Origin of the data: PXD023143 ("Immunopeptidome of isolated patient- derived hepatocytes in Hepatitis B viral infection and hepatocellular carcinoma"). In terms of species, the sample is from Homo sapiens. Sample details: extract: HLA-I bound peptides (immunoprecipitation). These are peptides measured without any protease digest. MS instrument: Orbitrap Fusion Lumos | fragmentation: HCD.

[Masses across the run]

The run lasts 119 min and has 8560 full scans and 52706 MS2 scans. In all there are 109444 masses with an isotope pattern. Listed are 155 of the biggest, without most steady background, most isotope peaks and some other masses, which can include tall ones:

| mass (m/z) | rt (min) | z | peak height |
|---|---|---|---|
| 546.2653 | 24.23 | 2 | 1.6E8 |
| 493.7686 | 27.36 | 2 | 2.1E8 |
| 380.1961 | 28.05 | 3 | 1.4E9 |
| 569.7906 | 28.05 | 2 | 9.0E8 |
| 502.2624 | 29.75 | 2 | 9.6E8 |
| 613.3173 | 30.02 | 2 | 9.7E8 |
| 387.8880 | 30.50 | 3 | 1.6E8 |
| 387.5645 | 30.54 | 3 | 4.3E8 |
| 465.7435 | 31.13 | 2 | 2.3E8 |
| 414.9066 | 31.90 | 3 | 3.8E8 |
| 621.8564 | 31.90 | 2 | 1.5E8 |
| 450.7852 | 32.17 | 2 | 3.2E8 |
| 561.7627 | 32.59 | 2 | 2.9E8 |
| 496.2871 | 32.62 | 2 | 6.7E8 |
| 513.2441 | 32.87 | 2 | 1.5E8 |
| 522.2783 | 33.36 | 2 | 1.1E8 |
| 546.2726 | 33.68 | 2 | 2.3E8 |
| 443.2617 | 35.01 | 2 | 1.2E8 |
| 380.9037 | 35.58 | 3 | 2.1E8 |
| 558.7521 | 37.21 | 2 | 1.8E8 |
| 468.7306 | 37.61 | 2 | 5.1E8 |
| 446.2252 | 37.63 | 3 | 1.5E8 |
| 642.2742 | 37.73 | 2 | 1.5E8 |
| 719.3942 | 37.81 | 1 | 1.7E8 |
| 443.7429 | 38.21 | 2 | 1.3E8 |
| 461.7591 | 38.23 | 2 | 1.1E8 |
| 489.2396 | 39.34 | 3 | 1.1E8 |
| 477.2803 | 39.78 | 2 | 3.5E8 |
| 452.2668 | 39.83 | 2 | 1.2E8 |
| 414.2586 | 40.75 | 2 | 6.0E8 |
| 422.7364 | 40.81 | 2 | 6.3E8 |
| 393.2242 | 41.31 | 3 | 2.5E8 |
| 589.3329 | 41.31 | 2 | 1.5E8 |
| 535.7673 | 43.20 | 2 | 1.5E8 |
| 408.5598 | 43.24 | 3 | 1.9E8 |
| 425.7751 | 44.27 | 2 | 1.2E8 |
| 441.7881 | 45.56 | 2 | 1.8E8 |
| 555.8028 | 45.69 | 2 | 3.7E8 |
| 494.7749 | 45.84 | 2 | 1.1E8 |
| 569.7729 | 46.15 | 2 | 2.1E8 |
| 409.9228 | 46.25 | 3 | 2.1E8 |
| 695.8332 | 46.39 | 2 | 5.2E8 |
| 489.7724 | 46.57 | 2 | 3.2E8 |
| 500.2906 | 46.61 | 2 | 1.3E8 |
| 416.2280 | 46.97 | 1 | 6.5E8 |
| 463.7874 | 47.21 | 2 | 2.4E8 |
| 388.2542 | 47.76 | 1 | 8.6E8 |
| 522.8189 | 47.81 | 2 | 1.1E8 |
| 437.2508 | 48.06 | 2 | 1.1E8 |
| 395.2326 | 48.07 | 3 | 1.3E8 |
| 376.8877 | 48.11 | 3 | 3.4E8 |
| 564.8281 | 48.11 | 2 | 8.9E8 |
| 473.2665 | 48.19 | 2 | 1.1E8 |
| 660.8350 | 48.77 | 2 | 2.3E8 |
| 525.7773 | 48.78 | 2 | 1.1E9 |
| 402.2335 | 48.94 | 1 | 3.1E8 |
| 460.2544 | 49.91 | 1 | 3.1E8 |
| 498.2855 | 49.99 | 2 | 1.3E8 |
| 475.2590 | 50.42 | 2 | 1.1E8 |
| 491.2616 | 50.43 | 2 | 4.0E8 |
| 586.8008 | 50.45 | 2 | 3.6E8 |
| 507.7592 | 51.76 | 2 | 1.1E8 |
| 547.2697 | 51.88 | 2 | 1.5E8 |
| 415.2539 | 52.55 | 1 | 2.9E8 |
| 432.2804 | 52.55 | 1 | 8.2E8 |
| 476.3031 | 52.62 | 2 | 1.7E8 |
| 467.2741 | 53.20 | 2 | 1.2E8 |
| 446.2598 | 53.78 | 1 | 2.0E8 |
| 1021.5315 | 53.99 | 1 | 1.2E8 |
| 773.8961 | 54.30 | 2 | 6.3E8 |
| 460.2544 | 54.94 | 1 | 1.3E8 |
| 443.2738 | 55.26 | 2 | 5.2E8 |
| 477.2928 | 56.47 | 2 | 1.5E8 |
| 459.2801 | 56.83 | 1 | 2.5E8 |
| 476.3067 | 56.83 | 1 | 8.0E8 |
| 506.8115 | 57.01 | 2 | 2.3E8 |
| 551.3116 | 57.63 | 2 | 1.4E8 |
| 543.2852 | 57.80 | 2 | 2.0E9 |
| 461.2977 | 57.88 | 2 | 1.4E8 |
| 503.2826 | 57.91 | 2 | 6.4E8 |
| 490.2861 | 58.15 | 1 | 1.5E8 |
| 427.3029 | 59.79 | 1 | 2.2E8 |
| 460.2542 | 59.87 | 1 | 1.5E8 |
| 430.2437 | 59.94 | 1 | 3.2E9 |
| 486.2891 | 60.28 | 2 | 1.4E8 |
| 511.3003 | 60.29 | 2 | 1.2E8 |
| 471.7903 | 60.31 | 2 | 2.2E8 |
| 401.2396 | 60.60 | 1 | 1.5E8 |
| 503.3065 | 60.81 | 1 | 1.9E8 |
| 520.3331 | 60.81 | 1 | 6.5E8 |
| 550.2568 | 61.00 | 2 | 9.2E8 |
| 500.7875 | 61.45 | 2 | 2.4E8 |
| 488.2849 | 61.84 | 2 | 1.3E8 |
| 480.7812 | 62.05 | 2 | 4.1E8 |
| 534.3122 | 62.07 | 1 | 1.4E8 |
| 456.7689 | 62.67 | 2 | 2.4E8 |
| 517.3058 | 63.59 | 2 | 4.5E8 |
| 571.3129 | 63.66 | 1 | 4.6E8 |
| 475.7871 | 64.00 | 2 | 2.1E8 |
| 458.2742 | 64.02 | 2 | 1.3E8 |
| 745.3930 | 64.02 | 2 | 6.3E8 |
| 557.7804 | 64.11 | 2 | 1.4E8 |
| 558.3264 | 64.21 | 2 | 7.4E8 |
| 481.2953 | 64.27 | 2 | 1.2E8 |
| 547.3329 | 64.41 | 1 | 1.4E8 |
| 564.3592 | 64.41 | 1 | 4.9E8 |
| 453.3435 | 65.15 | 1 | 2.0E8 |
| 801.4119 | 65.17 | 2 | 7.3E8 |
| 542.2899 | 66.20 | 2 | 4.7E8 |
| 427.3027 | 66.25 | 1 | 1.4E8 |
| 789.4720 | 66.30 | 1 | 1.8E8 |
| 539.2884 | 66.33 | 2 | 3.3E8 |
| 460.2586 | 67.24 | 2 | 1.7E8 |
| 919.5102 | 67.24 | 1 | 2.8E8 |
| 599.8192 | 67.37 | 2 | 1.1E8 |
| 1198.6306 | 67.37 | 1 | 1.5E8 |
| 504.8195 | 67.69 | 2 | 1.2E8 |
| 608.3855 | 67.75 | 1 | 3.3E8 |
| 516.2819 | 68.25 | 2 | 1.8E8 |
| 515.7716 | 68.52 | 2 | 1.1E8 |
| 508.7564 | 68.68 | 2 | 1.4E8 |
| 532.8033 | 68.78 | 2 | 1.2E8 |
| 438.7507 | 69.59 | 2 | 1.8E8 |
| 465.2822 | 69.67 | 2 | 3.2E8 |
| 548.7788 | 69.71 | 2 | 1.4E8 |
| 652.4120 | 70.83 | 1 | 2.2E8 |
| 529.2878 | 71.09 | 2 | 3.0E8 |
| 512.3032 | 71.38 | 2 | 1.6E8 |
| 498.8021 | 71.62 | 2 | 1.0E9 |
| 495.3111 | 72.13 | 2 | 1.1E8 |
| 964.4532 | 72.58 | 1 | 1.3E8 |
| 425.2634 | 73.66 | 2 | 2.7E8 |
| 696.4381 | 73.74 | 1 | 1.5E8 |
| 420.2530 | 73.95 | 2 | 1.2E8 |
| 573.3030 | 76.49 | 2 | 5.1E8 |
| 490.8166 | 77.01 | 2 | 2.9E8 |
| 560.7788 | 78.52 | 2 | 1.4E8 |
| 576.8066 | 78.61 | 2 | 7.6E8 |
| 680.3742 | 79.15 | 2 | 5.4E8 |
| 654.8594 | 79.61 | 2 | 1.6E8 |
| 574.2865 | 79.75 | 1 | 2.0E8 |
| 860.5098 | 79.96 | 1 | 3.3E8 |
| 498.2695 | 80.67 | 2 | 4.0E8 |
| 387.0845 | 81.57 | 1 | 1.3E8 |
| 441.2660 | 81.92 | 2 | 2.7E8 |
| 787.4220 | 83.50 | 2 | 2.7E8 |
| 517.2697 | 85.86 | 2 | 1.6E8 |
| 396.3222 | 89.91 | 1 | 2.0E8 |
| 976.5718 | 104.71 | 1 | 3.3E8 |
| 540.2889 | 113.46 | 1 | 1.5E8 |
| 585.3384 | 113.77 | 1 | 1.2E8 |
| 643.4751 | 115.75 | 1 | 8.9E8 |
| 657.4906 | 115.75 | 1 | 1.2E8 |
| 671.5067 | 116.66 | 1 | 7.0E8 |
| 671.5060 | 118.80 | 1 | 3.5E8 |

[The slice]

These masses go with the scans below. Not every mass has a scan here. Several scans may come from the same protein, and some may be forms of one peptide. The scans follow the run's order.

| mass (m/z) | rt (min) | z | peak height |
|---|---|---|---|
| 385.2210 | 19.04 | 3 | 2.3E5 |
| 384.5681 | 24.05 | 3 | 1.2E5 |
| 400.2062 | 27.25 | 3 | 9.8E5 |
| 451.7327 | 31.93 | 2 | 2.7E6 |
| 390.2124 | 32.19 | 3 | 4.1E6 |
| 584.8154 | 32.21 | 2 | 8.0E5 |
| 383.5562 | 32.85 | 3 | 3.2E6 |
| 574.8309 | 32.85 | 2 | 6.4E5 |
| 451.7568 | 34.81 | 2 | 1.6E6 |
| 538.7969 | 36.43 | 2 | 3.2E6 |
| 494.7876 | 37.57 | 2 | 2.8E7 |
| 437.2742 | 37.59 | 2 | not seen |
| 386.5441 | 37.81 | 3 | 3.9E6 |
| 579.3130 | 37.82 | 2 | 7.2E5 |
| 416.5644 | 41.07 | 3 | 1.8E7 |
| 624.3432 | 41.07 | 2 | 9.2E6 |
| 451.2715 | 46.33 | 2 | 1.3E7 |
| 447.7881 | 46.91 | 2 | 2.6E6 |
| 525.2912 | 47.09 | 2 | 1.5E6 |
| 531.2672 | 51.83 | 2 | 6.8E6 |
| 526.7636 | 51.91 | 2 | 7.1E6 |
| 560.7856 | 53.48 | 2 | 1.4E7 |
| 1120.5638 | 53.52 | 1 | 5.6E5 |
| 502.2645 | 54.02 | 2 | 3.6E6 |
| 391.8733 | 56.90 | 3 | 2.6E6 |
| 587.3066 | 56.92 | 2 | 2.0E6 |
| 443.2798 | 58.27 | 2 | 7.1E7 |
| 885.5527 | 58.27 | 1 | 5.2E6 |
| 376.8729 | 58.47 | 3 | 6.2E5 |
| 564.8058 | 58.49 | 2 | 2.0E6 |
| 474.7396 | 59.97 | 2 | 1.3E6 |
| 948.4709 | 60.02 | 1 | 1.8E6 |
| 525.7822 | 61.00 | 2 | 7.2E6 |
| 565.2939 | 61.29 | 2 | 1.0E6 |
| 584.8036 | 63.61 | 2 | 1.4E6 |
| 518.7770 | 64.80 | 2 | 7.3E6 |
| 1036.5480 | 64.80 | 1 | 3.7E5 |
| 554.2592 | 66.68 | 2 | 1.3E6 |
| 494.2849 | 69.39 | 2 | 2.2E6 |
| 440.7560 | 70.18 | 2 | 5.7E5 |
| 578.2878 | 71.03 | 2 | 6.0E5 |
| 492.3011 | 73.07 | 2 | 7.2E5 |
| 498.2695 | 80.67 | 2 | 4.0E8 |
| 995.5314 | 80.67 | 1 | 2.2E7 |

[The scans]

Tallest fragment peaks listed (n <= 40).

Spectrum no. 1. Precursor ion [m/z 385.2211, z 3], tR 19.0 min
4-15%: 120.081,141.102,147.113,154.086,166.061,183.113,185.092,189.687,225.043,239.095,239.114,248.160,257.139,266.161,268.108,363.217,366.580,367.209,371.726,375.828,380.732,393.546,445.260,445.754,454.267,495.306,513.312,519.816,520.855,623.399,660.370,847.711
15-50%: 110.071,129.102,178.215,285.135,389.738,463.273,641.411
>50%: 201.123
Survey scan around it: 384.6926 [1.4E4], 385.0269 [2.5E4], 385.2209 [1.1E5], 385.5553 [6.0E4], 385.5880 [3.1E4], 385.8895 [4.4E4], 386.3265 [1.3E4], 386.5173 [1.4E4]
Best match: DIFHKKHTK
Est. probability: 0.99
Protein: MIT domain-containing protein 1 (MITD1, Q8WV92)
Fragment matches:
m/z 147.11: y1
m/z 248.16: y2
m/z 513.31: y4
m/z 641.41: y5
m/z 389.74: y6(2+)
m/z 463.27: y7(2+)
m/z 519.82: y8(2+)
m/z 129.10: y1-18
m/z 367.21: y3-18
m/z 495.31: y4-18
m/z 623.40: y5-18
m/z 380.73: y6-18(2+)
m/z 454.27: y7-18(2+)
m/z 201.12: a2
m/z 239.11: internal HT
m/z 257.14: internal FH-28
m/z 266.16: internal HK
m/z 285.14: internal FH
m/z 110.07: immonium H
m/z 120.08: immonium F

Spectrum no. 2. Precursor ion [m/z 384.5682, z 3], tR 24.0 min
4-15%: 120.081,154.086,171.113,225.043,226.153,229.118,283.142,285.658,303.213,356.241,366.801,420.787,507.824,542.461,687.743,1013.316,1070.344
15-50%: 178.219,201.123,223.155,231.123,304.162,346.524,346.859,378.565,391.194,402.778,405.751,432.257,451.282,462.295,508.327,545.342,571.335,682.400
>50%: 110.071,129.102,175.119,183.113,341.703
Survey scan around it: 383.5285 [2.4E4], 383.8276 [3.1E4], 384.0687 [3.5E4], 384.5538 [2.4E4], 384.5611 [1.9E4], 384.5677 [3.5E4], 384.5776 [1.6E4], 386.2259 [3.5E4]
Best match: EVLKHLKER
Est. probability: 0.99
Protein: Anaphase-promoting complex subunit 5 (ANAPC5, Q9UJX4)
Fragment matches:
m/z 175.12: y1
m/z 304.16: y2
m/z 432.26: y3
m/z 545.34: y4
m/z 682.40: y5
m/z 341.70: y5(2+)
m/z 405.75: y6(2+)
m/z 462.30: y7(2+)
m/z 229.12: b2
m/z 201.12: a2
m/z 378.57: parent-18(3+)
m/z 110.07: immonium H

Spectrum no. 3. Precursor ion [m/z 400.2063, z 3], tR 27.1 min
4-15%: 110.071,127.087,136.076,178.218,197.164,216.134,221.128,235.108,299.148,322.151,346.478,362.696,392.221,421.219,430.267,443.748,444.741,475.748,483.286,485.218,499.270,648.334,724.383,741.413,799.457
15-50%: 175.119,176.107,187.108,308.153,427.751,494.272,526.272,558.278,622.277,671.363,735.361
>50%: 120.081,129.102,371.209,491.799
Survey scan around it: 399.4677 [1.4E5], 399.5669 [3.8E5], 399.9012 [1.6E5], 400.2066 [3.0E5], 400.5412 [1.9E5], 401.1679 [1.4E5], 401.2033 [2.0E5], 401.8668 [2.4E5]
Best match: FTSKLHRM(ox)Y
Est. probability: 0.99
Protein: Cullin-2 (CUL2, Q13617)
Fragment matches:
m/z 485.22: y3
m/z 622.28: y4
m/z 735.36: y5
m/z 475.75: y7(2+)
m/z 526.27: y8(2+)
m/z 421.22: y3-64
m/z 558.28: y4-64
m/z 671.36: y5-64
m/z 799.46: y6-64
m/z 443.75: y7-64(2+)
m/z 494.27: y8-64(2+)
m/z 221.13: a2
m/z 430.27: internal TSKL
m/z 110.07: immonium H
m/z 120.08: immonium F
m/z 136.08: immonium Y

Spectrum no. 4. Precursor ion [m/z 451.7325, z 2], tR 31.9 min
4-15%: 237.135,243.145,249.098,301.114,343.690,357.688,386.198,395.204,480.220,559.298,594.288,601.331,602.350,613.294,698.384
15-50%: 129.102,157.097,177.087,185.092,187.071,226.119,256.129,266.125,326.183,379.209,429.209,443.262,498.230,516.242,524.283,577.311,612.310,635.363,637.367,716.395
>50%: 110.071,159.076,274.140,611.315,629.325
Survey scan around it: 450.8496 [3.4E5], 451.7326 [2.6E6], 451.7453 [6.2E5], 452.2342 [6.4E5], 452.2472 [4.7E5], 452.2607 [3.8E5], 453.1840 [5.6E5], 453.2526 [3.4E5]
Best match: DANKSLPSA
Est. probability: 0.99
Protein: Zinc finger protein 608 (ZNF608, Q9ULD9)
Fragment matches:
m/z 177.09: y2
m/z 274.14: y3
m/z 602.35: y6
m/z 716.40: y7
m/z 187.07: b2
m/z 301.11: b3
m/z 429.21: b4
m/z 516.24: b5
m/z 629.33: b6
m/z 256.13: y3-18
m/z 698.38: y7-18
m/z 498.23: b5-18
m/z 611.32: b6-18
m/z 159.08: a2
m/z 601.33: a6
m/z 157.10: internal PS-28
m/z 185.09: internal PS
m/z 243.15: internal NK
m/z 443.26: internal NKSL

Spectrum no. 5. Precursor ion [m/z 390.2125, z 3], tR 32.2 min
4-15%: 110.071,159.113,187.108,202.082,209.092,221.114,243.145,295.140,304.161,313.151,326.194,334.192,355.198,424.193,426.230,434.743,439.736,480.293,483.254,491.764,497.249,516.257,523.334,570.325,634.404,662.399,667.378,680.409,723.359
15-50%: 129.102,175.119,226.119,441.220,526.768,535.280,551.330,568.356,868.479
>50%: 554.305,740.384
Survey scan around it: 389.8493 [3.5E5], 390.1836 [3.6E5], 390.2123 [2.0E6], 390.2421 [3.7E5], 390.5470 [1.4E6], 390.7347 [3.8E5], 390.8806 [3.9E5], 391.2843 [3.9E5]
Best match: VSNKWLHER
Est. probability: 0.99
Protein: Prolyl 4-hydroxylase subunit alpha-1 (P4HA1, P13674)
Fragment matches:
m/z 175.12: y1
m/z 304.16: y2
m/z 441.22: y3
m/z 221.11: y3(2+)
m/z 554.31: y4
m/z 740.38: y5
m/z 868.48: y6
m/z 434.74: y6(2+)
m/z 491.76: y7(2+)
m/z 535.28: y8(2+)
m/z 187.11: b2
m/z 424.19: y3-17
m/z 723.36: y5-17
m/z 426.23: y6-17(2+)
m/z 483.25: y7-17(2+)
m/z 526.77: y8-17(2+)
m/z 159.11: a2
m/z 202.08: internal SN
m/z 243.15: internal NK
m/z 516.26: internal SNKW
m/z 110.07: immonium H

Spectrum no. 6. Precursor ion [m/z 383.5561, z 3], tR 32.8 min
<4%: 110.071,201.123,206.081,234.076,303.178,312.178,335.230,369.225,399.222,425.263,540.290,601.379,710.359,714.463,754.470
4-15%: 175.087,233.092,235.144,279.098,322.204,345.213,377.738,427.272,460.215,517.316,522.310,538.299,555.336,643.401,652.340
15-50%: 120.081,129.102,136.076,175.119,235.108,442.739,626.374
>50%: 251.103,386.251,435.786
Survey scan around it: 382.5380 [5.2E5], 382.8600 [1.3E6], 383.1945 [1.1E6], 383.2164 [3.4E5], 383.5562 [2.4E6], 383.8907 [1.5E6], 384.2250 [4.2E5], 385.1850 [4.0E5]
Best match: DYVKALRQR
Est. probability: 0.99
Protein: Ras-like protein family member 10A (RASL10A, Q92737)
Fragment matches:
m/z 175.12: y1
m/z 303.18: y2
m/z 643.40: y5
m/z 322.20: y5(2+)
m/z 386.25: y6(2+)
m/z 435.79: y7(2+)
m/z 517.32: y8(2+)
m/z 345.21: y8(3+)
m/z 279.10: b2
m/z 555.34: y4-17
m/z 626.37: y5-17
m/z 754.47: y6-17
m/z 377.74: y6-17(2+)
m/z 427.27: y7-17(2+)
m/z 251.10: a2
m/z 136.08: immonium Y

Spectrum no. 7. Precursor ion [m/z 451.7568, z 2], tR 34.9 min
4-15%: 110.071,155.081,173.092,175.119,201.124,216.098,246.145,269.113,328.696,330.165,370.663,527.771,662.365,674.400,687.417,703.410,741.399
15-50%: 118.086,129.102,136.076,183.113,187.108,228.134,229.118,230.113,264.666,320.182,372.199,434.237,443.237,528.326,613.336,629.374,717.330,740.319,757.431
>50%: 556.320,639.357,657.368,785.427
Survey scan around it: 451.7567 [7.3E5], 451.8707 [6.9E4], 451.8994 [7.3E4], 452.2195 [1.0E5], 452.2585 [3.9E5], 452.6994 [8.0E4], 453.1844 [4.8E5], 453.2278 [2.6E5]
Best match: SQRALTQV
Est. probability: 0.99
Protein: Exocyst complex component 3-like protein 4 (EXOC3L4, Q17RC7)
Fragment matches:
m/z 118.09: y1
m/z 246.15: y2
m/z 687.42: y6
m/z 216.10: b2
m/z 372.20: b3
m/z 443.24: b4
m/z 556.32: b5
m/z 657.37: b6
m/z 785.43: b7
m/z 228.13: y2-18
m/z 229.12: y2-17
m/z 330.17: y3-17
m/z 639.36: b6-18
m/z 320.18: b6-18(2+)
m/z 528.33: a5
m/z 629.37: a6
m/z 757.43: a7
m/z 230.11: internal TQ

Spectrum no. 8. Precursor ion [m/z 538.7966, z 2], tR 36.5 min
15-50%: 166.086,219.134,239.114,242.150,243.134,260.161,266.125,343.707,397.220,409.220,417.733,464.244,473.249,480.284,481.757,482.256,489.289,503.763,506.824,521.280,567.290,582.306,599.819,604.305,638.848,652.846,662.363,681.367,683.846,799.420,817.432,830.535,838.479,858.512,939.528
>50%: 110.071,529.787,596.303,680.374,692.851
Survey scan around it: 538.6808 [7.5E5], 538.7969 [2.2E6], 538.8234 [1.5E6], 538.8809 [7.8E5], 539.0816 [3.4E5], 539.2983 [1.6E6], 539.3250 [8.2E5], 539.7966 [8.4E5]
Best match: HTTQVIHQL
Est. probability: 0.99
Protein: Unconventional myosin-XVI (MYO16, Q9Y6X6)
Fragment matches:
m/z 260.16: y2
m/z 397.22: y3
m/z 838.48: y7
m/z 939.53: y8
m/z 239.11: b2
m/z 567.29: b5
m/z 680.37: b6
m/z 817.43: b7
m/z 409.22: b7(2+)
m/z 473.25: b8(2+)
m/z 242.15: y2-18
m/z 243.13: y2-17
m/z 662.36: b6-18
m/z 799.42: b7-18
m/z 464.24: b8-18(2+)
m/z 529.79: parent-18(2+)
m/z 266.13: internal HQ
m/z 110.07: immonium H

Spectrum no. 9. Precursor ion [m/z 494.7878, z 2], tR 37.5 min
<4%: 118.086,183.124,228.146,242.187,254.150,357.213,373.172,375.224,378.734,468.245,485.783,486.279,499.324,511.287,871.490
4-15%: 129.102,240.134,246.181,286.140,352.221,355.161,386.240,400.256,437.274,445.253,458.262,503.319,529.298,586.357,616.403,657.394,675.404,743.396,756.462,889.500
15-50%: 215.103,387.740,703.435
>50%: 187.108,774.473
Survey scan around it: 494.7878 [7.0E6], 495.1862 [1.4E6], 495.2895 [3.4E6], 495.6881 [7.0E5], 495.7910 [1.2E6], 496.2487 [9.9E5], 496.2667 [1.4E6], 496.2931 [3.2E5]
Best match: DVASIKEKV
Est. probability: 0.99
Protein: KRR1 small subunit processome component homolog (KRR1, Q13601)
Fragment matches:
m/z 118.09: y1
m/z 246.18: y2
m/z 375.22: y3
m/z 503.32: y4
m/z 616.40: y5
m/z 703.44: y6
m/z 352.22: y6(2+)
m/z 774.47: y7
m/z 387.74: y7(2+)
m/z 437.27: y8(2+)
m/z 215.10: b2
m/z 286.14: b3
m/z 373.17: b4
m/z 743.40: b7
m/z 871.49: b8
m/z 357.21: y3-18
m/z 756.46: y7-18
m/z 378.73: y7-18(2+)
m/z 355.16: b4-18
m/z 468.25: b5-18
m/z 187.11: a2
m/z 485.78: parent-18(2+)
m/z 486.28: parent-17(2+)
m/z 242.19: internal IK
m/z 386.24: internal KEK
m/z 400.26: internal ASIK
m/z 458.26: internal SIKE
m/z 499.32: internal IKEK

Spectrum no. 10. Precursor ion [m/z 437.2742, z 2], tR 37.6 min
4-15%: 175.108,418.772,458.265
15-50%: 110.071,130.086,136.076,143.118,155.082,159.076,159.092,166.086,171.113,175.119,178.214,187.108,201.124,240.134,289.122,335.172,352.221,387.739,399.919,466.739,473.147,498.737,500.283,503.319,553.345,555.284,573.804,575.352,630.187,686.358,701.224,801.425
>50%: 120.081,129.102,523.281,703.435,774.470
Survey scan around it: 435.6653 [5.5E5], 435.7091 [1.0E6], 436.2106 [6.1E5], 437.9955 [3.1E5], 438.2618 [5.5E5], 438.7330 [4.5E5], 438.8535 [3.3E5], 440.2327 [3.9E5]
Against scan 9, this peptide measures about 115.03 Da lighter. The peaks in common include that scan's y4, y6, y6(2+), y7 and y7(2+). Shifted by that mass: scan 9's b3 to 171.11 (b2 here).
Best match: VASIKEKV
Est. probability: 0.85
Also possible: VATVTVKGV (confidence 0.05)
Protein: KRR1 small subunit processome component homolog (KRR1, Q13601)
Fragment matches (top candidate):
m/z 503.32: y4
m/z 703.44: y6
m/z 352.22: y6(2+)
m/z 774.47: y7
m/z 387.74: y7(2+)
m/z 171.11: b2
m/z 240.13: b3-18
m/z 143.12: a2

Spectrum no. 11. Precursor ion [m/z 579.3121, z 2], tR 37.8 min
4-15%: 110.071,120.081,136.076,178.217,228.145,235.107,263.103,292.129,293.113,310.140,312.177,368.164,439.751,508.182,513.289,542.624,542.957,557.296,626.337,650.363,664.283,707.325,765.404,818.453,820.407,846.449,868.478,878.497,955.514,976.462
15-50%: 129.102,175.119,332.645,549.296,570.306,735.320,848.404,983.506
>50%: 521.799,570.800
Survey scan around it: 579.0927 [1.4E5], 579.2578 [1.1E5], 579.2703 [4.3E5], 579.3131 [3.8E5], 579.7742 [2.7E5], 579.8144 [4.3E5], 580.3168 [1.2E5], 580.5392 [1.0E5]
Best match: DFLRNTVHR
Est. probability: 0.99
Protein: Pseudouridylate synthase RPUSD2 (RPUSD2, Q8IZ73)
Fragment matches:
m/z 175.12: y1
m/z 312.18: y2
m/z 626.34: y5
m/z 521.80: y8(2+)
m/z 263.10: b2
m/z 846.45: b7
m/z 983.51: b8
m/z 878.50: y7-17
m/z 439.75: y7-17(2+)
m/z 513.29: y8-17(2+)
m/z 235.11: a2
m/z 818.45: a7
m/z 955.51: a8
m/z 570.31: parent-18(2+)
m/z 570.80: parent-17(2+)
m/z 110.07: immonium H
m/z 120.08: immonium F

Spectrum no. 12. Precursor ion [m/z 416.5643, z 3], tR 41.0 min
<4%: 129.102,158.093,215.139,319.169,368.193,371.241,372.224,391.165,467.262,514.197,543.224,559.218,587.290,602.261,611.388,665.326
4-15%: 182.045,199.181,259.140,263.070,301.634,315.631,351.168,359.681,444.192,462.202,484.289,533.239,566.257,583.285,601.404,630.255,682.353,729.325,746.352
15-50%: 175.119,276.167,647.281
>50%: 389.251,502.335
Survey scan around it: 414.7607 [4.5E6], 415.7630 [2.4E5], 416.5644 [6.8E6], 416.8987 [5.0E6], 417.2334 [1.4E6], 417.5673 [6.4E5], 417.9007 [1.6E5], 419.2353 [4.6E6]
Best match: DM(ox)KAANVLITR
Est. probability: 0.99
Protein: Cyclin-dependent kinase 9 (CDK9, P50750)
Fragment matches:
m/z 175.12: y1
m/z 276.17: y2
m/z 389.25: y3
m/z 502.34: y4
m/z 601.40: y5
m/z 263.07: b2
m/z 391.17: b3
m/z 462.20: b4
m/z 533.24: b5
m/z 647.28: b6
m/z 746.35: b7
m/z 158.09: y1-17
m/z 259.14: y2-17
m/z 371.24: y3-18
m/z 372.22: y3-17
m/z 444.19: b4-18
m/z 583.29: b6-64
m/z 630.26: b6-17
m/z 315.63: b6-17(2+)
m/z 682.35: b7-64
m/z 729.33: b7-17
m/z 215.14: internal IT

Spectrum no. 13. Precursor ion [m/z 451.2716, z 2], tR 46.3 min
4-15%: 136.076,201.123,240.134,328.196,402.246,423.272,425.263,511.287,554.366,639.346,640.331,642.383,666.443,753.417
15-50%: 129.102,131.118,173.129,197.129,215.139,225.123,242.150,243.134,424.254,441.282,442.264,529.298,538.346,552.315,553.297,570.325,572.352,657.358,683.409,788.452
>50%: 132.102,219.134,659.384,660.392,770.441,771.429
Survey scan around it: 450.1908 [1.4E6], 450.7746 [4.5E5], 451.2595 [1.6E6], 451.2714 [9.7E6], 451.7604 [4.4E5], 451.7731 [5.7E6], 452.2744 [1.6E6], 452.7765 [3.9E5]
Best match: IQKALESI
Est. probability: 0.95
Protein: Pumilio homolog 2 (PUM2, Q8TB72)
Fragment matches:
m/z 132.10: y1
m/z 219.13: y2
m/z 660.39: y6
m/z 788.45: y7
m/z 242.15: b2
m/z 441.28: b4
m/z 554.37: b5
m/z 683.41: b6
m/z 770.44: b7
m/z 201.12: y2-18
m/z 642.38: y6-18
m/z 771.43: y7-17
m/z 225.12: b2-17
m/z 423.27: b4-18
m/z 424.25: b4-17
m/z 753.42: b7-17
m/z 442.26: parent-18(2+)
m/z 215.14: internal LE-28
m/z 243.13: internal LE
m/z 328.20: internal QKA

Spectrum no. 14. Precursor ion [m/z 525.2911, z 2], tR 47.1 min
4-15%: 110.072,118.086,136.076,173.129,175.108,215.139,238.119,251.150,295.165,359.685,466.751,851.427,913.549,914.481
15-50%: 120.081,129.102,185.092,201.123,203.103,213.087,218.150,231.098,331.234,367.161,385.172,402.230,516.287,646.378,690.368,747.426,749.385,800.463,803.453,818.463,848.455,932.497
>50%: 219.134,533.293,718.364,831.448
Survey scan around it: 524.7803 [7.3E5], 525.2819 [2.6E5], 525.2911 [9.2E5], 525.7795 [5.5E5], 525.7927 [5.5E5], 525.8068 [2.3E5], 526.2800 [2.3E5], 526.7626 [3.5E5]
Best match: FQRTNALTV
Est. probability: 0.99
Protein: Pumilio homolog 2 (PUM2, Q8TB72)
Fragment matches:
m/z 118.09: y1
m/z 219.13: y2
m/z 718.36: b6
m/z 359.69: b6(2+)
m/z 831.45: b7
m/z 932.50: b8
m/z 466.75: b8(2+)
m/z 201.12: y2-18
m/z 914.48: b8-18
m/z 690.37: a6
m/z 803.45: a7
m/z 516.29: parent-18(2+)
m/z 120.08: immonium F
Probably mixed in: ETATLSDIKA, charge 2, m/z 524.78; its peaks: y2 218.15, b2 231.10, y3 331.23, y5 533.29, y6 646.38, y7 747.43, y8 818.46

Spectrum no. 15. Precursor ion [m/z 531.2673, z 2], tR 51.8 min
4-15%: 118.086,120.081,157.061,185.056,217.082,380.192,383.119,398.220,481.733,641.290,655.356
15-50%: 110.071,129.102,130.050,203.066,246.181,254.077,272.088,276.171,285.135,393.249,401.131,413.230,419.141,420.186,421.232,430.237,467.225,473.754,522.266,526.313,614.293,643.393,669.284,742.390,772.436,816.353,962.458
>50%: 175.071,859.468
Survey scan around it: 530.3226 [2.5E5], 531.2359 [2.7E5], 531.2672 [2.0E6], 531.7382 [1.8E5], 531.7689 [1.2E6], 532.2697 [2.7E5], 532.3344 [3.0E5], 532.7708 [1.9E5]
Best match: DSSEIHFKV
Est. probability: 0.99
Protein: Small ubiquitin-related modifier 1 (SUMO1, P63165) (or a close relative)
Fragment matches:
m/z 118.09: y1
m/z 246.18: y2
m/z 393.25: y3
m/z 643.39: y5
m/z 772.44: y6
m/z 859.47: y7
m/z 430.24: y7(2+)
m/z 473.75: y8(2+)
m/z 203.07: b2
m/z 419.14: b4
m/z 669.28: b6
m/z 816.35: b7
m/z 421.23: y7-18(2+)
m/z 185.06: b2-18
m/z 272.09: b3-18
m/z 401.13: b4-18
m/z 175.07: a2
m/z 641.29: a6
m/z 522.27: parent-18(2+)
m/z 217.08: internal SE
m/z 276.17: internal FK
m/z 285.14: internal HF
m/z 380.19: internal EIH
m/z 398.22: internal IHF
m/z 413.23: internal HFK
m/z 467.23: internal SEIH
m/z 526.31: internal IHFK
m/z 110.07: immonium H
m/z 120.08: immonium F

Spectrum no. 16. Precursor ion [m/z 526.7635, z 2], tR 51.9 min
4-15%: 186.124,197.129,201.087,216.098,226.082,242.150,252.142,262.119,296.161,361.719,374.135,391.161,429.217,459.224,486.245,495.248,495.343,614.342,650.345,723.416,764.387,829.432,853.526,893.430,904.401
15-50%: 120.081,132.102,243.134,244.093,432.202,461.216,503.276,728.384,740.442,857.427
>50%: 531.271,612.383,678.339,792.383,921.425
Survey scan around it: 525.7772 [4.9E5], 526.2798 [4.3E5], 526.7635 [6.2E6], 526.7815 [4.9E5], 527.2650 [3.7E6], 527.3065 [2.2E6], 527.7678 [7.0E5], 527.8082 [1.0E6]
Best match: RQM(ox)VFNEI
Est. probability: 0.99
Protein: Pumilio homolog 2 (PUM2, Q8TB72)
Fragment matches:
m/z 132.10: y1
m/z 432.20: b3
m/z 531.27: b4
m/z 678.34: b5
m/z 792.38: b6
m/z 921.43: b7
m/z 461.22: b7(2+)
m/z 243.13: y2-18
m/z 614.34: b5-64
m/z 728.38: b6-64
m/z 857.43: b7-64
m/z 904.40: b7-17
m/z 503.28: a4
m/z 650.35: a5
m/z 764.39: a6
m/z 893.43: a7
m/z 216.10: internal NE-28
m/z 226.08: internal NE-18
m/z 244.09: internal NE
m/z 262.12: internal FN
m/z 391.16: internal FNE
m/z 120.08: immonium F

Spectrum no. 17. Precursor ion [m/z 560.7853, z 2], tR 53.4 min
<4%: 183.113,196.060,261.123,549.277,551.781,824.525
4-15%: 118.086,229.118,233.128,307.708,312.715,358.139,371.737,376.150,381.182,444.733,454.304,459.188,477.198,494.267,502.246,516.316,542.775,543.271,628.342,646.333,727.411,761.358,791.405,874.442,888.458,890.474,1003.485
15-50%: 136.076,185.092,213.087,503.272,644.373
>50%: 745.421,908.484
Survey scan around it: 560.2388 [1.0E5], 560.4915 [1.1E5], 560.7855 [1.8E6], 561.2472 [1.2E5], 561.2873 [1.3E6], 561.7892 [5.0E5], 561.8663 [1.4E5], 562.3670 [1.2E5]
Best match: DPYTQRIEV
Est. probability: 0.99
Protein: Phenylalanine-4-hydroxylase (PAH, P00439)
Fragment matches:
m/z 118.09: y1
m/z 516.32: y4
m/z 644.37: y5
m/z 745.42: y6
m/z 908.48: y7
m/z 503.27: y8(2+)
m/z 213.09: b2
m/z 376.15: b3
m/z 477.20: b4
m/z 761.36: b6
m/z 381.18: b6(2+)
m/z 874.44: b7
m/z 1003.49: b8
m/z 502.25: b8(2+)
m/z 229.12: y2-18
m/z 727.41: y6-18
m/z 890.47: y7-18
m/z 494.27: y8-18(2+)
m/z 358.14: b3-18
m/z 459.19: b4-18
m/z 185.09: a2
m/z 551.78: parent-18(2+)
m/z 233.13: internal PY-28
m/z 261.12: internal PY
m/z 549.28: internal YTQR
m/z 646.33: internal PYTQR
m/z 136.08: immonium Y

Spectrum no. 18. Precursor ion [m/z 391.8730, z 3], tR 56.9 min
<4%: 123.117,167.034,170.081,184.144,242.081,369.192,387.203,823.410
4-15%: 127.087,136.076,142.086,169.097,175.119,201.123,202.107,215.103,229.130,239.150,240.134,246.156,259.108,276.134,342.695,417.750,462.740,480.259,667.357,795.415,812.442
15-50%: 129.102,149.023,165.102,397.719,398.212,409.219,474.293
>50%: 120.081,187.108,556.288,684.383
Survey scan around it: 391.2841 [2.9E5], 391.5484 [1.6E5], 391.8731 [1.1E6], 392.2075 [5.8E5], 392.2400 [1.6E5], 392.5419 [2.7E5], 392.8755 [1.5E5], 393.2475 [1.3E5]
Best match: DVFQKFYAR
Est. probability: 0.99
Protein: Cullin-2 (CUL2, Q13617)
Fragment matches:
m/z 175.12: y1
m/z 246.16: y2
m/z 409.22: y3
m/z 556.29: y4
m/z 684.38: y5
m/z 342.70: y5(2+)
m/z 812.44: y6
m/z 480.26: y7(2+)
m/z 215.10: b2
m/z 229.13: y2-17
m/z 667.36: y5-17
m/z 795.42: y6-17
m/z 398.21: y6-17(2+)
m/z 187.11: a2
m/z 276.13: internal FQ
m/z 120.08: immonium F
m/z 136.08: immonium Y

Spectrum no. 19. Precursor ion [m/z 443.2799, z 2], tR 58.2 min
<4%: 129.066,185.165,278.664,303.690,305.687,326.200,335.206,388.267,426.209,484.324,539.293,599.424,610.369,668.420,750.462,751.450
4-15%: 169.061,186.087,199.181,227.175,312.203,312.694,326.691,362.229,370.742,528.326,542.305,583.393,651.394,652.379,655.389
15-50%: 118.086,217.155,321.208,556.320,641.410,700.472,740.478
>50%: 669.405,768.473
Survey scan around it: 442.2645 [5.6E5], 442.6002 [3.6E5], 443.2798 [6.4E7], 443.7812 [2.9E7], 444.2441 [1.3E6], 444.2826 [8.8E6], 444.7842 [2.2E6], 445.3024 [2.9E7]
Best match: GQTRLLVV
Est. probability: 0.99
Protein: Na(+)/H(+) exchange regulatory cofactor NHE-RF2 (NHERF2, Q15599)
Fragment matches:
m/z 118.09: y1
m/z 217.16: y2
m/z 599.42: y5
m/z 700.47: y6
m/z 186.09: b2
m/z 556.32: b5
m/z 278.66: b5(2+)
m/z 669.41: b6
m/z 335.21: b6(2+)
m/z 768.47: b7
m/z 169.06: b2-17
m/z 426.21: b4-17
m/z 539.29: b5-17
m/z 651.39: b6-18
m/z 652.38: b6-17
m/z 326.20: b6-18(2+)
m/z 326.69: b6-17(2+)
m/z 750.46: b7-18
m/z 751.45: b7-17
m/z 528.33: a5
m/z 641.41: a6
m/z 740.48: a7
m/z 199.18: internal LL-28
m/z 227.18: internal LL
m/z 484.32: internal TRLL

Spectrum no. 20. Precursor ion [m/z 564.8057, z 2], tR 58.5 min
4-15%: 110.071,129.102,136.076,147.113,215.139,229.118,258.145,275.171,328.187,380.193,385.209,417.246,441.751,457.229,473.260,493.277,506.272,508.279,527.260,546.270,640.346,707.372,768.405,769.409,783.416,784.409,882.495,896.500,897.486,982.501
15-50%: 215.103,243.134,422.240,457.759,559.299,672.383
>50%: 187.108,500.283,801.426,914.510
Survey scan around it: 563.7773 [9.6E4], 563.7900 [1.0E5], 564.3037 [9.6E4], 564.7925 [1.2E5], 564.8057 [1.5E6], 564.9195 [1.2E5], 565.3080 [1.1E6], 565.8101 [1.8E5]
Best match: DVLEIHFQK
Est. probability: 0.99
Protein: Interferon-induced 35 kDa protein (IFI35, P80217)
Fragment matches:
m/z 147.11: y1
m/z 275.17: y2
m/z 422.24: y3
m/z 559.30: y4
m/z 672.38: y5
m/z 801.43: y6
m/z 914.51: y7
m/z 457.76: y7(2+)
m/z 215.10: b2
m/z 328.19: b3
m/z 457.23: b4
m/z 707.37: b6
m/z 982.50: b8
m/z 129.10: y1-18
m/z 258.15: y2-17
m/z 783.42: y6-18
m/z 896.50: y7-18
m/z 897.49: y7-17
m/z 187.11: a2
m/z 215.14: internal LE-28
m/z 243.13: internal LE
m/z 380.19: internal EIH
m/z 493.28: internal LEIH
m/z 527.26: internal EIHF
m/z 110.07: immonium H

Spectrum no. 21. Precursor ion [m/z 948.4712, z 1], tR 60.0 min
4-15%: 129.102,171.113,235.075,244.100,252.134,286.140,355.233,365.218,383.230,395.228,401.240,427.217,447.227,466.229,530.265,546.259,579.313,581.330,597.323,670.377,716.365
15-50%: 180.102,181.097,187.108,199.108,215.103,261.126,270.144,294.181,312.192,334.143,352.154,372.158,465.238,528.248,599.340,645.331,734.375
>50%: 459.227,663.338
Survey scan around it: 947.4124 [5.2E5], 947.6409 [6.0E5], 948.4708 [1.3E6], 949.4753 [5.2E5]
Best match: DVAPTLM(ox)SV
Est. probability: 0.99
Protein: Cadherin-1 (CDH1, P12830)
Fragment matches:
m/z 352.15: y3
m/z 465.24: y4
m/z 663.34: y6
m/z 734.38: y7
m/z 215.10: b2
m/z 286.14: b3
m/z 597.32: b6
m/z 334.14: y3-18
m/z 401.24: y4-64
m/z 447.23: y4-18
m/z 599.34: y6-64
m/z 645.33: y6-18
m/z 670.38: y7-64
m/z 716.37: y7-18
m/z 466.23: b5-18
m/z 579.31: b6-18
m/z 187.11: a2
m/z 252.13: internal APT-18
m/z 270.14: internal APT
m/z 294.18: internal PTL-18
m/z 312.19: internal PTL
m/z 383.23: internal APTL
m/z 459.23: internal PTLM(ox)
m/z 546.26: internal PTLM(ox)S

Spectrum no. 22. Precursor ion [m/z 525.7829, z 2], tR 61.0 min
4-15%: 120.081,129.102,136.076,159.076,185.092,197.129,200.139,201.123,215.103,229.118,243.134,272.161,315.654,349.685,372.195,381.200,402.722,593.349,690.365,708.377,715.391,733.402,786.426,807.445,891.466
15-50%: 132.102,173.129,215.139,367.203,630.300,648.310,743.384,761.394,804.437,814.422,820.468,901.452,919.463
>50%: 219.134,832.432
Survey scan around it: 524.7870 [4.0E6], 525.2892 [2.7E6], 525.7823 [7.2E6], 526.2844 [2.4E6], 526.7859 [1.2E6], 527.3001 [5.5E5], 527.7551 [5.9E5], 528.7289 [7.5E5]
Best match: ETFRNLASI
Est. probability: 0.99
Protein: Zinc finger protein 124 (ZNF124, Q15973) (or a close relative)
Fragment matches:
m/z 132.10: y1
m/z 219.13: y2
m/z 820.47: y7
m/z 648.31: b5
m/z 761.39: b6
m/z 381.20: b6(2+)
m/z 832.43: b7
m/z 919.46: b8
m/z 201.12: y2-18
m/z 272.16: y3-18
m/z 630.30: b5-18
m/z 315.65: b5-18(2+)
m/z 743.38: b6-18
m/z 372.20: b6-18(2+)
m/z 814.42: b7-18
m/z 901.45: b8-18
m/z 733.40: a6
m/z 804.44: a7
m/z 891.47: a8
m/z 159.08: internal AS
m/z 120.08: immonium F

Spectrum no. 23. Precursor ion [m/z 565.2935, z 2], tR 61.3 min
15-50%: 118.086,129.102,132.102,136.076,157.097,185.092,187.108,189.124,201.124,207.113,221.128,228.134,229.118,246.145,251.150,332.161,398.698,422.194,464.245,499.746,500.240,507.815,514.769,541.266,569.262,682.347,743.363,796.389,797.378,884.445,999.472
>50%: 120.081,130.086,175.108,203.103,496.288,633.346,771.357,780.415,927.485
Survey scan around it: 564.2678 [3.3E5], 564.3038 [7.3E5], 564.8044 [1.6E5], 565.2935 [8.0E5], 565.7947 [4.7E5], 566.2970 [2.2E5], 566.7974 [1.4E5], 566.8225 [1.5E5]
Best match: TTFFHHINL
Est. probability: 0.99
Protein: MOB kinase activator 2 (MOB2, Q70IA6)
Fragment matches:
m/z 132.10: y1
m/z 246.15: y2
m/z 496.29: y4
m/z 633.35: y5
m/z 780.42: y6
m/z 927.49: y7
m/z 464.25: y7(2+)
m/z 514.77: y8(2+)
m/z 203.10: b2
m/z 771.36: b6
m/z 884.45: b7
m/z 499.75: b8(2+)
m/z 228.13: y2-18
m/z 229.12: y2-17
m/z 185.09: b2-18
m/z 332.16: b3-18
m/z 175.11: a2
m/z 743.36: a6
m/z 251.15: internal HI
m/z 422.19: internal FHH
m/z 569.26: internal FFHH
m/z 120.08: immonium F

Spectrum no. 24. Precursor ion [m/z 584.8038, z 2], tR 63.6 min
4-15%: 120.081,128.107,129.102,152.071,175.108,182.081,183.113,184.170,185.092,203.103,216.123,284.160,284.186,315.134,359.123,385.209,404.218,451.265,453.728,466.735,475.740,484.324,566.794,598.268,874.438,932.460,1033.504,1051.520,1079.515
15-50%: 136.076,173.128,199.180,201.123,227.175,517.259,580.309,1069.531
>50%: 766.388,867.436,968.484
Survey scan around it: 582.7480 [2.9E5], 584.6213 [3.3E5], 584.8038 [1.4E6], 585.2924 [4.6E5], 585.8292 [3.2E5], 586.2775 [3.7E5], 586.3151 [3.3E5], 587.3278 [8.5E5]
Best match: VTTTWERLY
Est. probability: 0.99
Protein: DCC-interacting protein 13-beta (APPL2, Q8NEU8)
Fragment matches:
m/z 182.08: y1
m/z 451.27: y3
m/z 580.31: y4
m/z 766.39: y5
m/z 867.44: y6
m/z 968.48: y7
m/z 1069.53: y8
m/z 201.12: b2
m/z 874.44: b7
m/z 475.74: y7-18(2+)
m/z 1051.52: y8-18
m/z 183.11: b2-18
m/z 284.16: b3-18
m/z 385.21: b4-18
m/z 173.13: a2
m/z 175.11: internal TT-28
m/z 185.09: internal TT-18
m/z 203.10: internal TT
m/z 136.08: immonium Y

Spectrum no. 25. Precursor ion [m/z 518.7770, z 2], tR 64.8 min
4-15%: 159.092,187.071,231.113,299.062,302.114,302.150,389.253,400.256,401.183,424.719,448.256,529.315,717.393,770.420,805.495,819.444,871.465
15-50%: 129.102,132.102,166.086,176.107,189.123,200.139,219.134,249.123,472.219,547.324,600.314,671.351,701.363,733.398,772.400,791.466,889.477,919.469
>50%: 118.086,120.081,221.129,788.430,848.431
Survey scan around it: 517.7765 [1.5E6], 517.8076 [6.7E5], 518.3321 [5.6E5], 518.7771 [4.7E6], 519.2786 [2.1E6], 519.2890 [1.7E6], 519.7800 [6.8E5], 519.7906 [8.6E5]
Best match: FTAKVWDAV
Est. probability: 0.99
Protein: Serine-threonine kinase receptor-associated protein (STRAP, Q9Y3F4)
Fragment matches:
m/z 118.09: y1
m/z 189.12: y2
m/z 717.39: y6
m/z 788.43: y7
m/z 889.48: y8
m/z 249.12: b2
m/z 448.26: b4
m/z 547.32: b5
m/z 733.40: b6
m/z 848.43: b7
m/z 424.72: b7(2+)
m/z 919.47: b8
m/z 472.22: y4-18
m/z 770.42: y7-18
m/z 871.47: y8-18
m/z 231.11: b2-18
m/z 302.15: b3-18
m/z 529.32: b5-18
m/z 221.13: a2
m/z 187.07: internal DA
m/z 200.14: internal AK
m/z 302.11: internal WD
m/z 400.26: internal TAKV
m/z 401.18: internal VWD
m/z 120.08: immonium F
m/z 159.09: immonium W

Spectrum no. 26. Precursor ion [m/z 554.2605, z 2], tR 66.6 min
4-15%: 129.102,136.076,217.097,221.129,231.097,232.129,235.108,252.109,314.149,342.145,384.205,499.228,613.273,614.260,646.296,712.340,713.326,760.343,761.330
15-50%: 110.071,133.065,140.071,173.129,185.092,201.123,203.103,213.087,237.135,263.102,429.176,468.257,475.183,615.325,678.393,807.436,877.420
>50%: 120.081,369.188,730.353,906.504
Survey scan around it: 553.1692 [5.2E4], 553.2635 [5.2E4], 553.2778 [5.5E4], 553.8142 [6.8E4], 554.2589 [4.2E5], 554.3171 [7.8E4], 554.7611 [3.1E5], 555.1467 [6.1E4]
Best match: ETFDFVHNV
Est. probability: 0.99
Protein: Transcription termination factor 3, mitochondrial (MTERF3, Q96E29)
Fragment matches:
m/z 232.13: y2
m/z 369.19: y3
m/z 468.26: y4
m/z 615.33: y5
m/z 730.35: y6
m/z 877.42: y7
m/z 231.10: b2
m/z 712.34: y6-18
m/z 713.33: y6-17
m/z 213.09: b2-18
m/z 475.18: b4-18
m/z 203.10: a2
m/z 235.11: internal FD-28
m/z 237.14: internal VH
m/z 252.11: internal HN
m/z 263.10: internal FD
m/z 384.21: internal FVH
m/z 499.23: internal DFVH
m/z 110.07: immonium H
m/z 120.08: immonium F

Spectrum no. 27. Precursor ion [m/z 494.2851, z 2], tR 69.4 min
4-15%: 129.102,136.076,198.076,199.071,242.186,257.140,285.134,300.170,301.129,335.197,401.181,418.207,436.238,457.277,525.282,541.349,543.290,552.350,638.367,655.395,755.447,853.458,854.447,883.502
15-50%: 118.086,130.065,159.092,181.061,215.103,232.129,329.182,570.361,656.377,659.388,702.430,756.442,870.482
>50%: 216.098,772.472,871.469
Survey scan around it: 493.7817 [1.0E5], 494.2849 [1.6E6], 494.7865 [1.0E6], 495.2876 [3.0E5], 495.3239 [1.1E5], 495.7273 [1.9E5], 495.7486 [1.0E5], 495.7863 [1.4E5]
Best match: SQLKLWNV
Est. probability: 0.99
Protein: E3 ubiquitin-protein ligase COP1 (COP1, Q8NHY2)
Fragment matches:
m/z 118.09: y1
m/z 232.13: y2
m/z 418.21: y3
m/z 659.39: y5
m/z 772.47: y6
m/z 216.10: b2
m/z 329.18: b3
m/z 457.28: b4
m/z 570.36: b5
m/z 756.44: b6
m/z 870.48: b7
m/z 215.10: y2-17
m/z 401.18: y3-17
m/z 755.45: y6-17
m/z 883.50: y7-17
m/z 199.07: b2-17
m/z 552.35: b5-18
m/z 853.46: b7-17
m/z 242.19: internal LK
m/z 300.17: internal LW
m/z 301.13: internal WN
m/z 541.35: internal LKLW
m/z 159.09: immonium W

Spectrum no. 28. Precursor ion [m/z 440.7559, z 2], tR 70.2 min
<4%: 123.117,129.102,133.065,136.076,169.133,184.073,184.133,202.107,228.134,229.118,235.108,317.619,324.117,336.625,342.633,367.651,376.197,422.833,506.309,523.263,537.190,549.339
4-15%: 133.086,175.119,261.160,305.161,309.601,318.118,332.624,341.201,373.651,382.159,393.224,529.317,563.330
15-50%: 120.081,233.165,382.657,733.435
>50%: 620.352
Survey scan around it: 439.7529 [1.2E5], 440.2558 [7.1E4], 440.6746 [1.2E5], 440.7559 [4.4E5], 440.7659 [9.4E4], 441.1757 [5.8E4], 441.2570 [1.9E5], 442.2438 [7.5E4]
Best match: FLGGLAFR
Est. probability: 0.99
Protein: Phenylalanine-4-hydroxylase (PAH, P00439)
Fragment matches:
m/z 175.12: y1
m/z 393.22: y3
m/z 506.31: y4
m/z 563.33: y5
m/z 620.35: y6
m/z 733.44: y7
m/z 261.16: b2
m/z 305.16: y2-17
m/z 376.20: y3-17
m/z 233.17: a2
m/z 228.13: internal LGG
m/z 120.08: immonium F

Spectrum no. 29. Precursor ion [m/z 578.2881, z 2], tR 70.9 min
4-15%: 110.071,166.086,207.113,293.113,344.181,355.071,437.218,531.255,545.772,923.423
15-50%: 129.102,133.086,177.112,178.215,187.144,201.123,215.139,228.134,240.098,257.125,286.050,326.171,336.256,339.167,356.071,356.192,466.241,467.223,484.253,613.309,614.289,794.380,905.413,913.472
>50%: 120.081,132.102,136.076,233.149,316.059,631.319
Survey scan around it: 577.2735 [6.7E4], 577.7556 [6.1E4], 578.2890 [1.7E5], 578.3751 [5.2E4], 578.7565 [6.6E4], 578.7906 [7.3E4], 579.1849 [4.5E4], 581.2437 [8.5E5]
Best match: QQVQFYETI
Est. probability: 0.99
Protein: Sorting nexin-9 (SNX9, Q9Y5X1)
Fragment matches:
m/z 132.10: y1
m/z 233.15: y2
m/z 257.13: b2
m/z 356.19: b3
m/z 484.25: b4
m/z 631.32: b5
m/z 794.38: b6
m/z 923.42: b7
m/z 215.14: y2-18
m/z 344.18: y3-18
m/z 240.10: b2-17
m/z 339.17: b3-17
m/z 466.24: b4-18
m/z 467.22: b4-17
m/z 613.31: b5-18
m/z 614.29: b5-17
m/z 905.41: b7-18
m/z 228.13: internal QV
m/z 293.11: internal YE
m/z 120.08: immonium F
m/z 136.08: immonium Y

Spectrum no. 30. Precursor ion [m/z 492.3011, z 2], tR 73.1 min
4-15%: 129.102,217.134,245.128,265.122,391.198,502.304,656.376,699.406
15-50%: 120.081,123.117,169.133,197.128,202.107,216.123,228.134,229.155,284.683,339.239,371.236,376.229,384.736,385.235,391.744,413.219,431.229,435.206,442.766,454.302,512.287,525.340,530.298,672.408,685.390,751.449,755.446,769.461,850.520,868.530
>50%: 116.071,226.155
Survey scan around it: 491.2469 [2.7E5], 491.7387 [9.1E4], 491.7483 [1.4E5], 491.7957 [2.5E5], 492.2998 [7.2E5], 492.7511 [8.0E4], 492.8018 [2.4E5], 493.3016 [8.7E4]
Best match: VPFSVPKIP
Est. probability: 0.99
Protein: Interferon-induced 35 kDa protein (IFI35, P80217)
Fragment matches:
m/z 116.07: y1
m/z 229.16: y2
m/z 454.30: y4
m/z 442.77: y8(2+)
m/z 197.13: b2
m/z 431.23: b4
m/z 530.30: b5
m/z 755.45: b7
m/z 868.53: b8
m/z 339.24: y3-18
m/z 769.46: y7-18
m/z 385.24: y7-18(2+)
m/z 413.22: b4-18
m/z 512.29: b5-18
m/z 850.52: b8-18
m/z 169.13: a2
m/z 502.30: a5
m/z 217.13: internal PF-28
m/z 226.16: internal PK
m/z 245.13: internal PF
m/z 656.38: internal PFSVPK
m/z 120.08: immonium F

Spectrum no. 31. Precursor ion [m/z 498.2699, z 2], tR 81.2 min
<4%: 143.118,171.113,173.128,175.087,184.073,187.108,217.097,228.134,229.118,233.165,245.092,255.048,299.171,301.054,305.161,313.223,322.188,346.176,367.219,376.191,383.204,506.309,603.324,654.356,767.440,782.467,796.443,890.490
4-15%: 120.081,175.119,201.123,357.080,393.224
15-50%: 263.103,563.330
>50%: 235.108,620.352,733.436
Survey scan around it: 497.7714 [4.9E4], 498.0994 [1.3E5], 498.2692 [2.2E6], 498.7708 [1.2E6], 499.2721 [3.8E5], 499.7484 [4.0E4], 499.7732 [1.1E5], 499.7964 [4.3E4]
Against scan 28, this peptide measures about 115.03 Da heavier. The peaks in common include that scan's y1, y3, y4, y5, y6 and y7.
Best match: DFLGGLAFR
Est. probability: 0.99
Protein: Phenylalanine-4-hydroxylase (PAH, P00439)
Fragment matches:
m/z 175.12: y1
m/z 322.19: y2
m/z 393.22: y3
m/z 506.31: y4
m/z 563.33: y5
m/z 620.35: y6
m/z 733.44: y7
m/z 367.22: y7(2+)
m/z 263.10: b2
m/z 305.16: y2-17
m/z 245.09: b2-18
m/z 235.11: a2
m/z 143.12: internal LG-28
m/z 171.11: internal LG
m/z 228.13: internal LGG
m/z 299.17: internal GGLA
m/z 120.08: immonium F

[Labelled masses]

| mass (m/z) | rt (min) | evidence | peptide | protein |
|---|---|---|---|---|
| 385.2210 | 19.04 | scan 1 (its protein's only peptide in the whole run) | DIFHKKHTK | MITD1 (rests on one peptide) |
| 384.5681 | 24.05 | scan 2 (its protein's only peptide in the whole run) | EVLKHLKER | ANAPC5 (rests on one peptide) |
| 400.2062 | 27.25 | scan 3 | FTSKLHRM(ox)Y | CUL2 |
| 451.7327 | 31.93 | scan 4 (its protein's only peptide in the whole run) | DANKSLPSA | ZNF608 (rests on one peptide) |
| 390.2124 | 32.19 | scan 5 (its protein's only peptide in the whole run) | VSNKWLHER | P4HA1 (rests on one peptide) |
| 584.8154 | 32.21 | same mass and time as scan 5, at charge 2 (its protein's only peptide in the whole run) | VSNKWLHER | P4HA1 (rests on one peptide) |
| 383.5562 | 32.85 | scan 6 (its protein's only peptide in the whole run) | DYVKALRQR | RASL10A (rests on one peptide) |
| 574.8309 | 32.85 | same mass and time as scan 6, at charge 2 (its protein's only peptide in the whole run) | DYVKALRQR | RASL10A (rests on one peptide) |
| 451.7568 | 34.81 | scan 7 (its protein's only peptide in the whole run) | SQRALTQV | EXOC3L4 (rests on one peptide) |
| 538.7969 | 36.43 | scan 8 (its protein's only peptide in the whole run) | HTTQVIHQL | MYO16 (rests on one peptide) |
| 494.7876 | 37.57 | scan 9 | DVASIKEKV | KRR1 |
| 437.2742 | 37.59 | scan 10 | VASIKEKV | KRR1 |
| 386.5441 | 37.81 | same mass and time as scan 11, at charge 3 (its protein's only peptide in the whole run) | DFLRNTVHR | RPUSD2 (rests on one peptide) |
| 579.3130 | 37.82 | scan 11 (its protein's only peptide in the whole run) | DFLRNTVHR | RPUSD2 (rests on one peptide) |
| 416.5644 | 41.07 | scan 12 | DM(ox)KAANVLITR | CDK9 |
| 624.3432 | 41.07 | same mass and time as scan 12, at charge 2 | DM(ox)KAANVLITR | CDK9 |
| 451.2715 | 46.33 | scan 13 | IQKALESI | PUM2 |
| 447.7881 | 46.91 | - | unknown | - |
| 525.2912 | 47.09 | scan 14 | FQRTNALTV | PUM2 |
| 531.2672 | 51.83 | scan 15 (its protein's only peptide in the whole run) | DSSEIHFKV | SUMO1 (or a close relative) (rests on one peptide) |
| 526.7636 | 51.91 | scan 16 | RQM(ox)VFNEI | PUM2 |
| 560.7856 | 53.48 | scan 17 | DPYTQRIEV | PAH |
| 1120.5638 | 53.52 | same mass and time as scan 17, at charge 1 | DPYTQRIEV | PAH |
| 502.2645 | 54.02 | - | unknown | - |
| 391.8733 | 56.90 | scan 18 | DVFQKFYAR | CUL2 |
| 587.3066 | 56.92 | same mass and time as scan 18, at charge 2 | DVFQKFYAR | CUL2 |
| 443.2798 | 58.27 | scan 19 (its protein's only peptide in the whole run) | GQTRLLVV | NHERF2 (rests on one peptide) |
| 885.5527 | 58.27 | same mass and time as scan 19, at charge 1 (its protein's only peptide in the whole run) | GQTRLLVV | NHERF2 (rests on one peptide) |
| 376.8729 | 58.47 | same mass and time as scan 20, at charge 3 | DVLEIHFQK | IFI35 |
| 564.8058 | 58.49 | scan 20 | DVLEIHFQK | IFI35 |
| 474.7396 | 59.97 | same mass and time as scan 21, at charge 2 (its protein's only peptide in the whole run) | DVAPTLM(ox)SV | CDH1 (rests on one peptide) |
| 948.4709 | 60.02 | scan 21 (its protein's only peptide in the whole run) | DVAPTLM(ox)SV | CDH1 (rests on one peptide) |
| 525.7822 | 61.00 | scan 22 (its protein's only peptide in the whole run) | ETFRNLASI | ZNF124 (or a close relative) (rests on one peptide) |
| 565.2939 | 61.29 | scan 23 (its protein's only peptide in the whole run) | TTFFHHINL | MOB2 (rests on one peptide) |
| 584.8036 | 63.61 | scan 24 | VTTTWERLY | APPL2 |
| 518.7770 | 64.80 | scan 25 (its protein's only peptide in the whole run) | FTAKVWDAV | STRAP (rests on one peptide) |
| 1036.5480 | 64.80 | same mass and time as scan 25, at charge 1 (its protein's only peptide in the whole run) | FTAKVWDAV | STRAP (rests on one peptide) |
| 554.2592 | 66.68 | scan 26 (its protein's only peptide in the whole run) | ETFDFVHNV | MTERF3 (rests on one peptide) |
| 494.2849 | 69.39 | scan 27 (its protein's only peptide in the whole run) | SQLKLWNV | COP1 (rests on one peptide) |
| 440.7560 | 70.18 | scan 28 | FLGGLAFR | PAH |
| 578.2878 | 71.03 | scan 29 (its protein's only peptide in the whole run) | QQVQFYETI | SNX9 (rests on one peptide) |
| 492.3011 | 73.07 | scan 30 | VPFSVPKIP | IFI35 |
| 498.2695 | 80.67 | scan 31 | DFLGGLAFR | PAH |
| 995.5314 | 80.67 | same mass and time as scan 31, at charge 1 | DFLGGLAFR | PAH |

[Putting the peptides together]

- Scans 3 and 18: 2 peptides of Cullin-2 (CUL2, Q13617). These scans cover residues 429-437 and 469-477 of its 745 residues.
- Scans 9 and 10: 2 peptides of KRR1 small subunit processome component homolog (KRR1, Q13601). These scans cover residues 342-350 of its 381 residues.
- Scans 13, 14 and 16: 3 peptides of Pumilio homolog 2 (PUM2, Q8TB72). These scans cover residues 265-273, 756-763 and 816-823 of its 1066 residues.
- Scans 17, 28 and 31: 3 peptides of Phenylalanine-4-hydroxylase (PAH, P00439). These scans cover residues 253-261 and 415-423 of its 452 residues.
- Scans 20 and 30: 2 peptides of Interferon-induced 35 kDa protein (IFI35, P80217). These scans cover residues 41-49 and 249-257 of its 286 residues.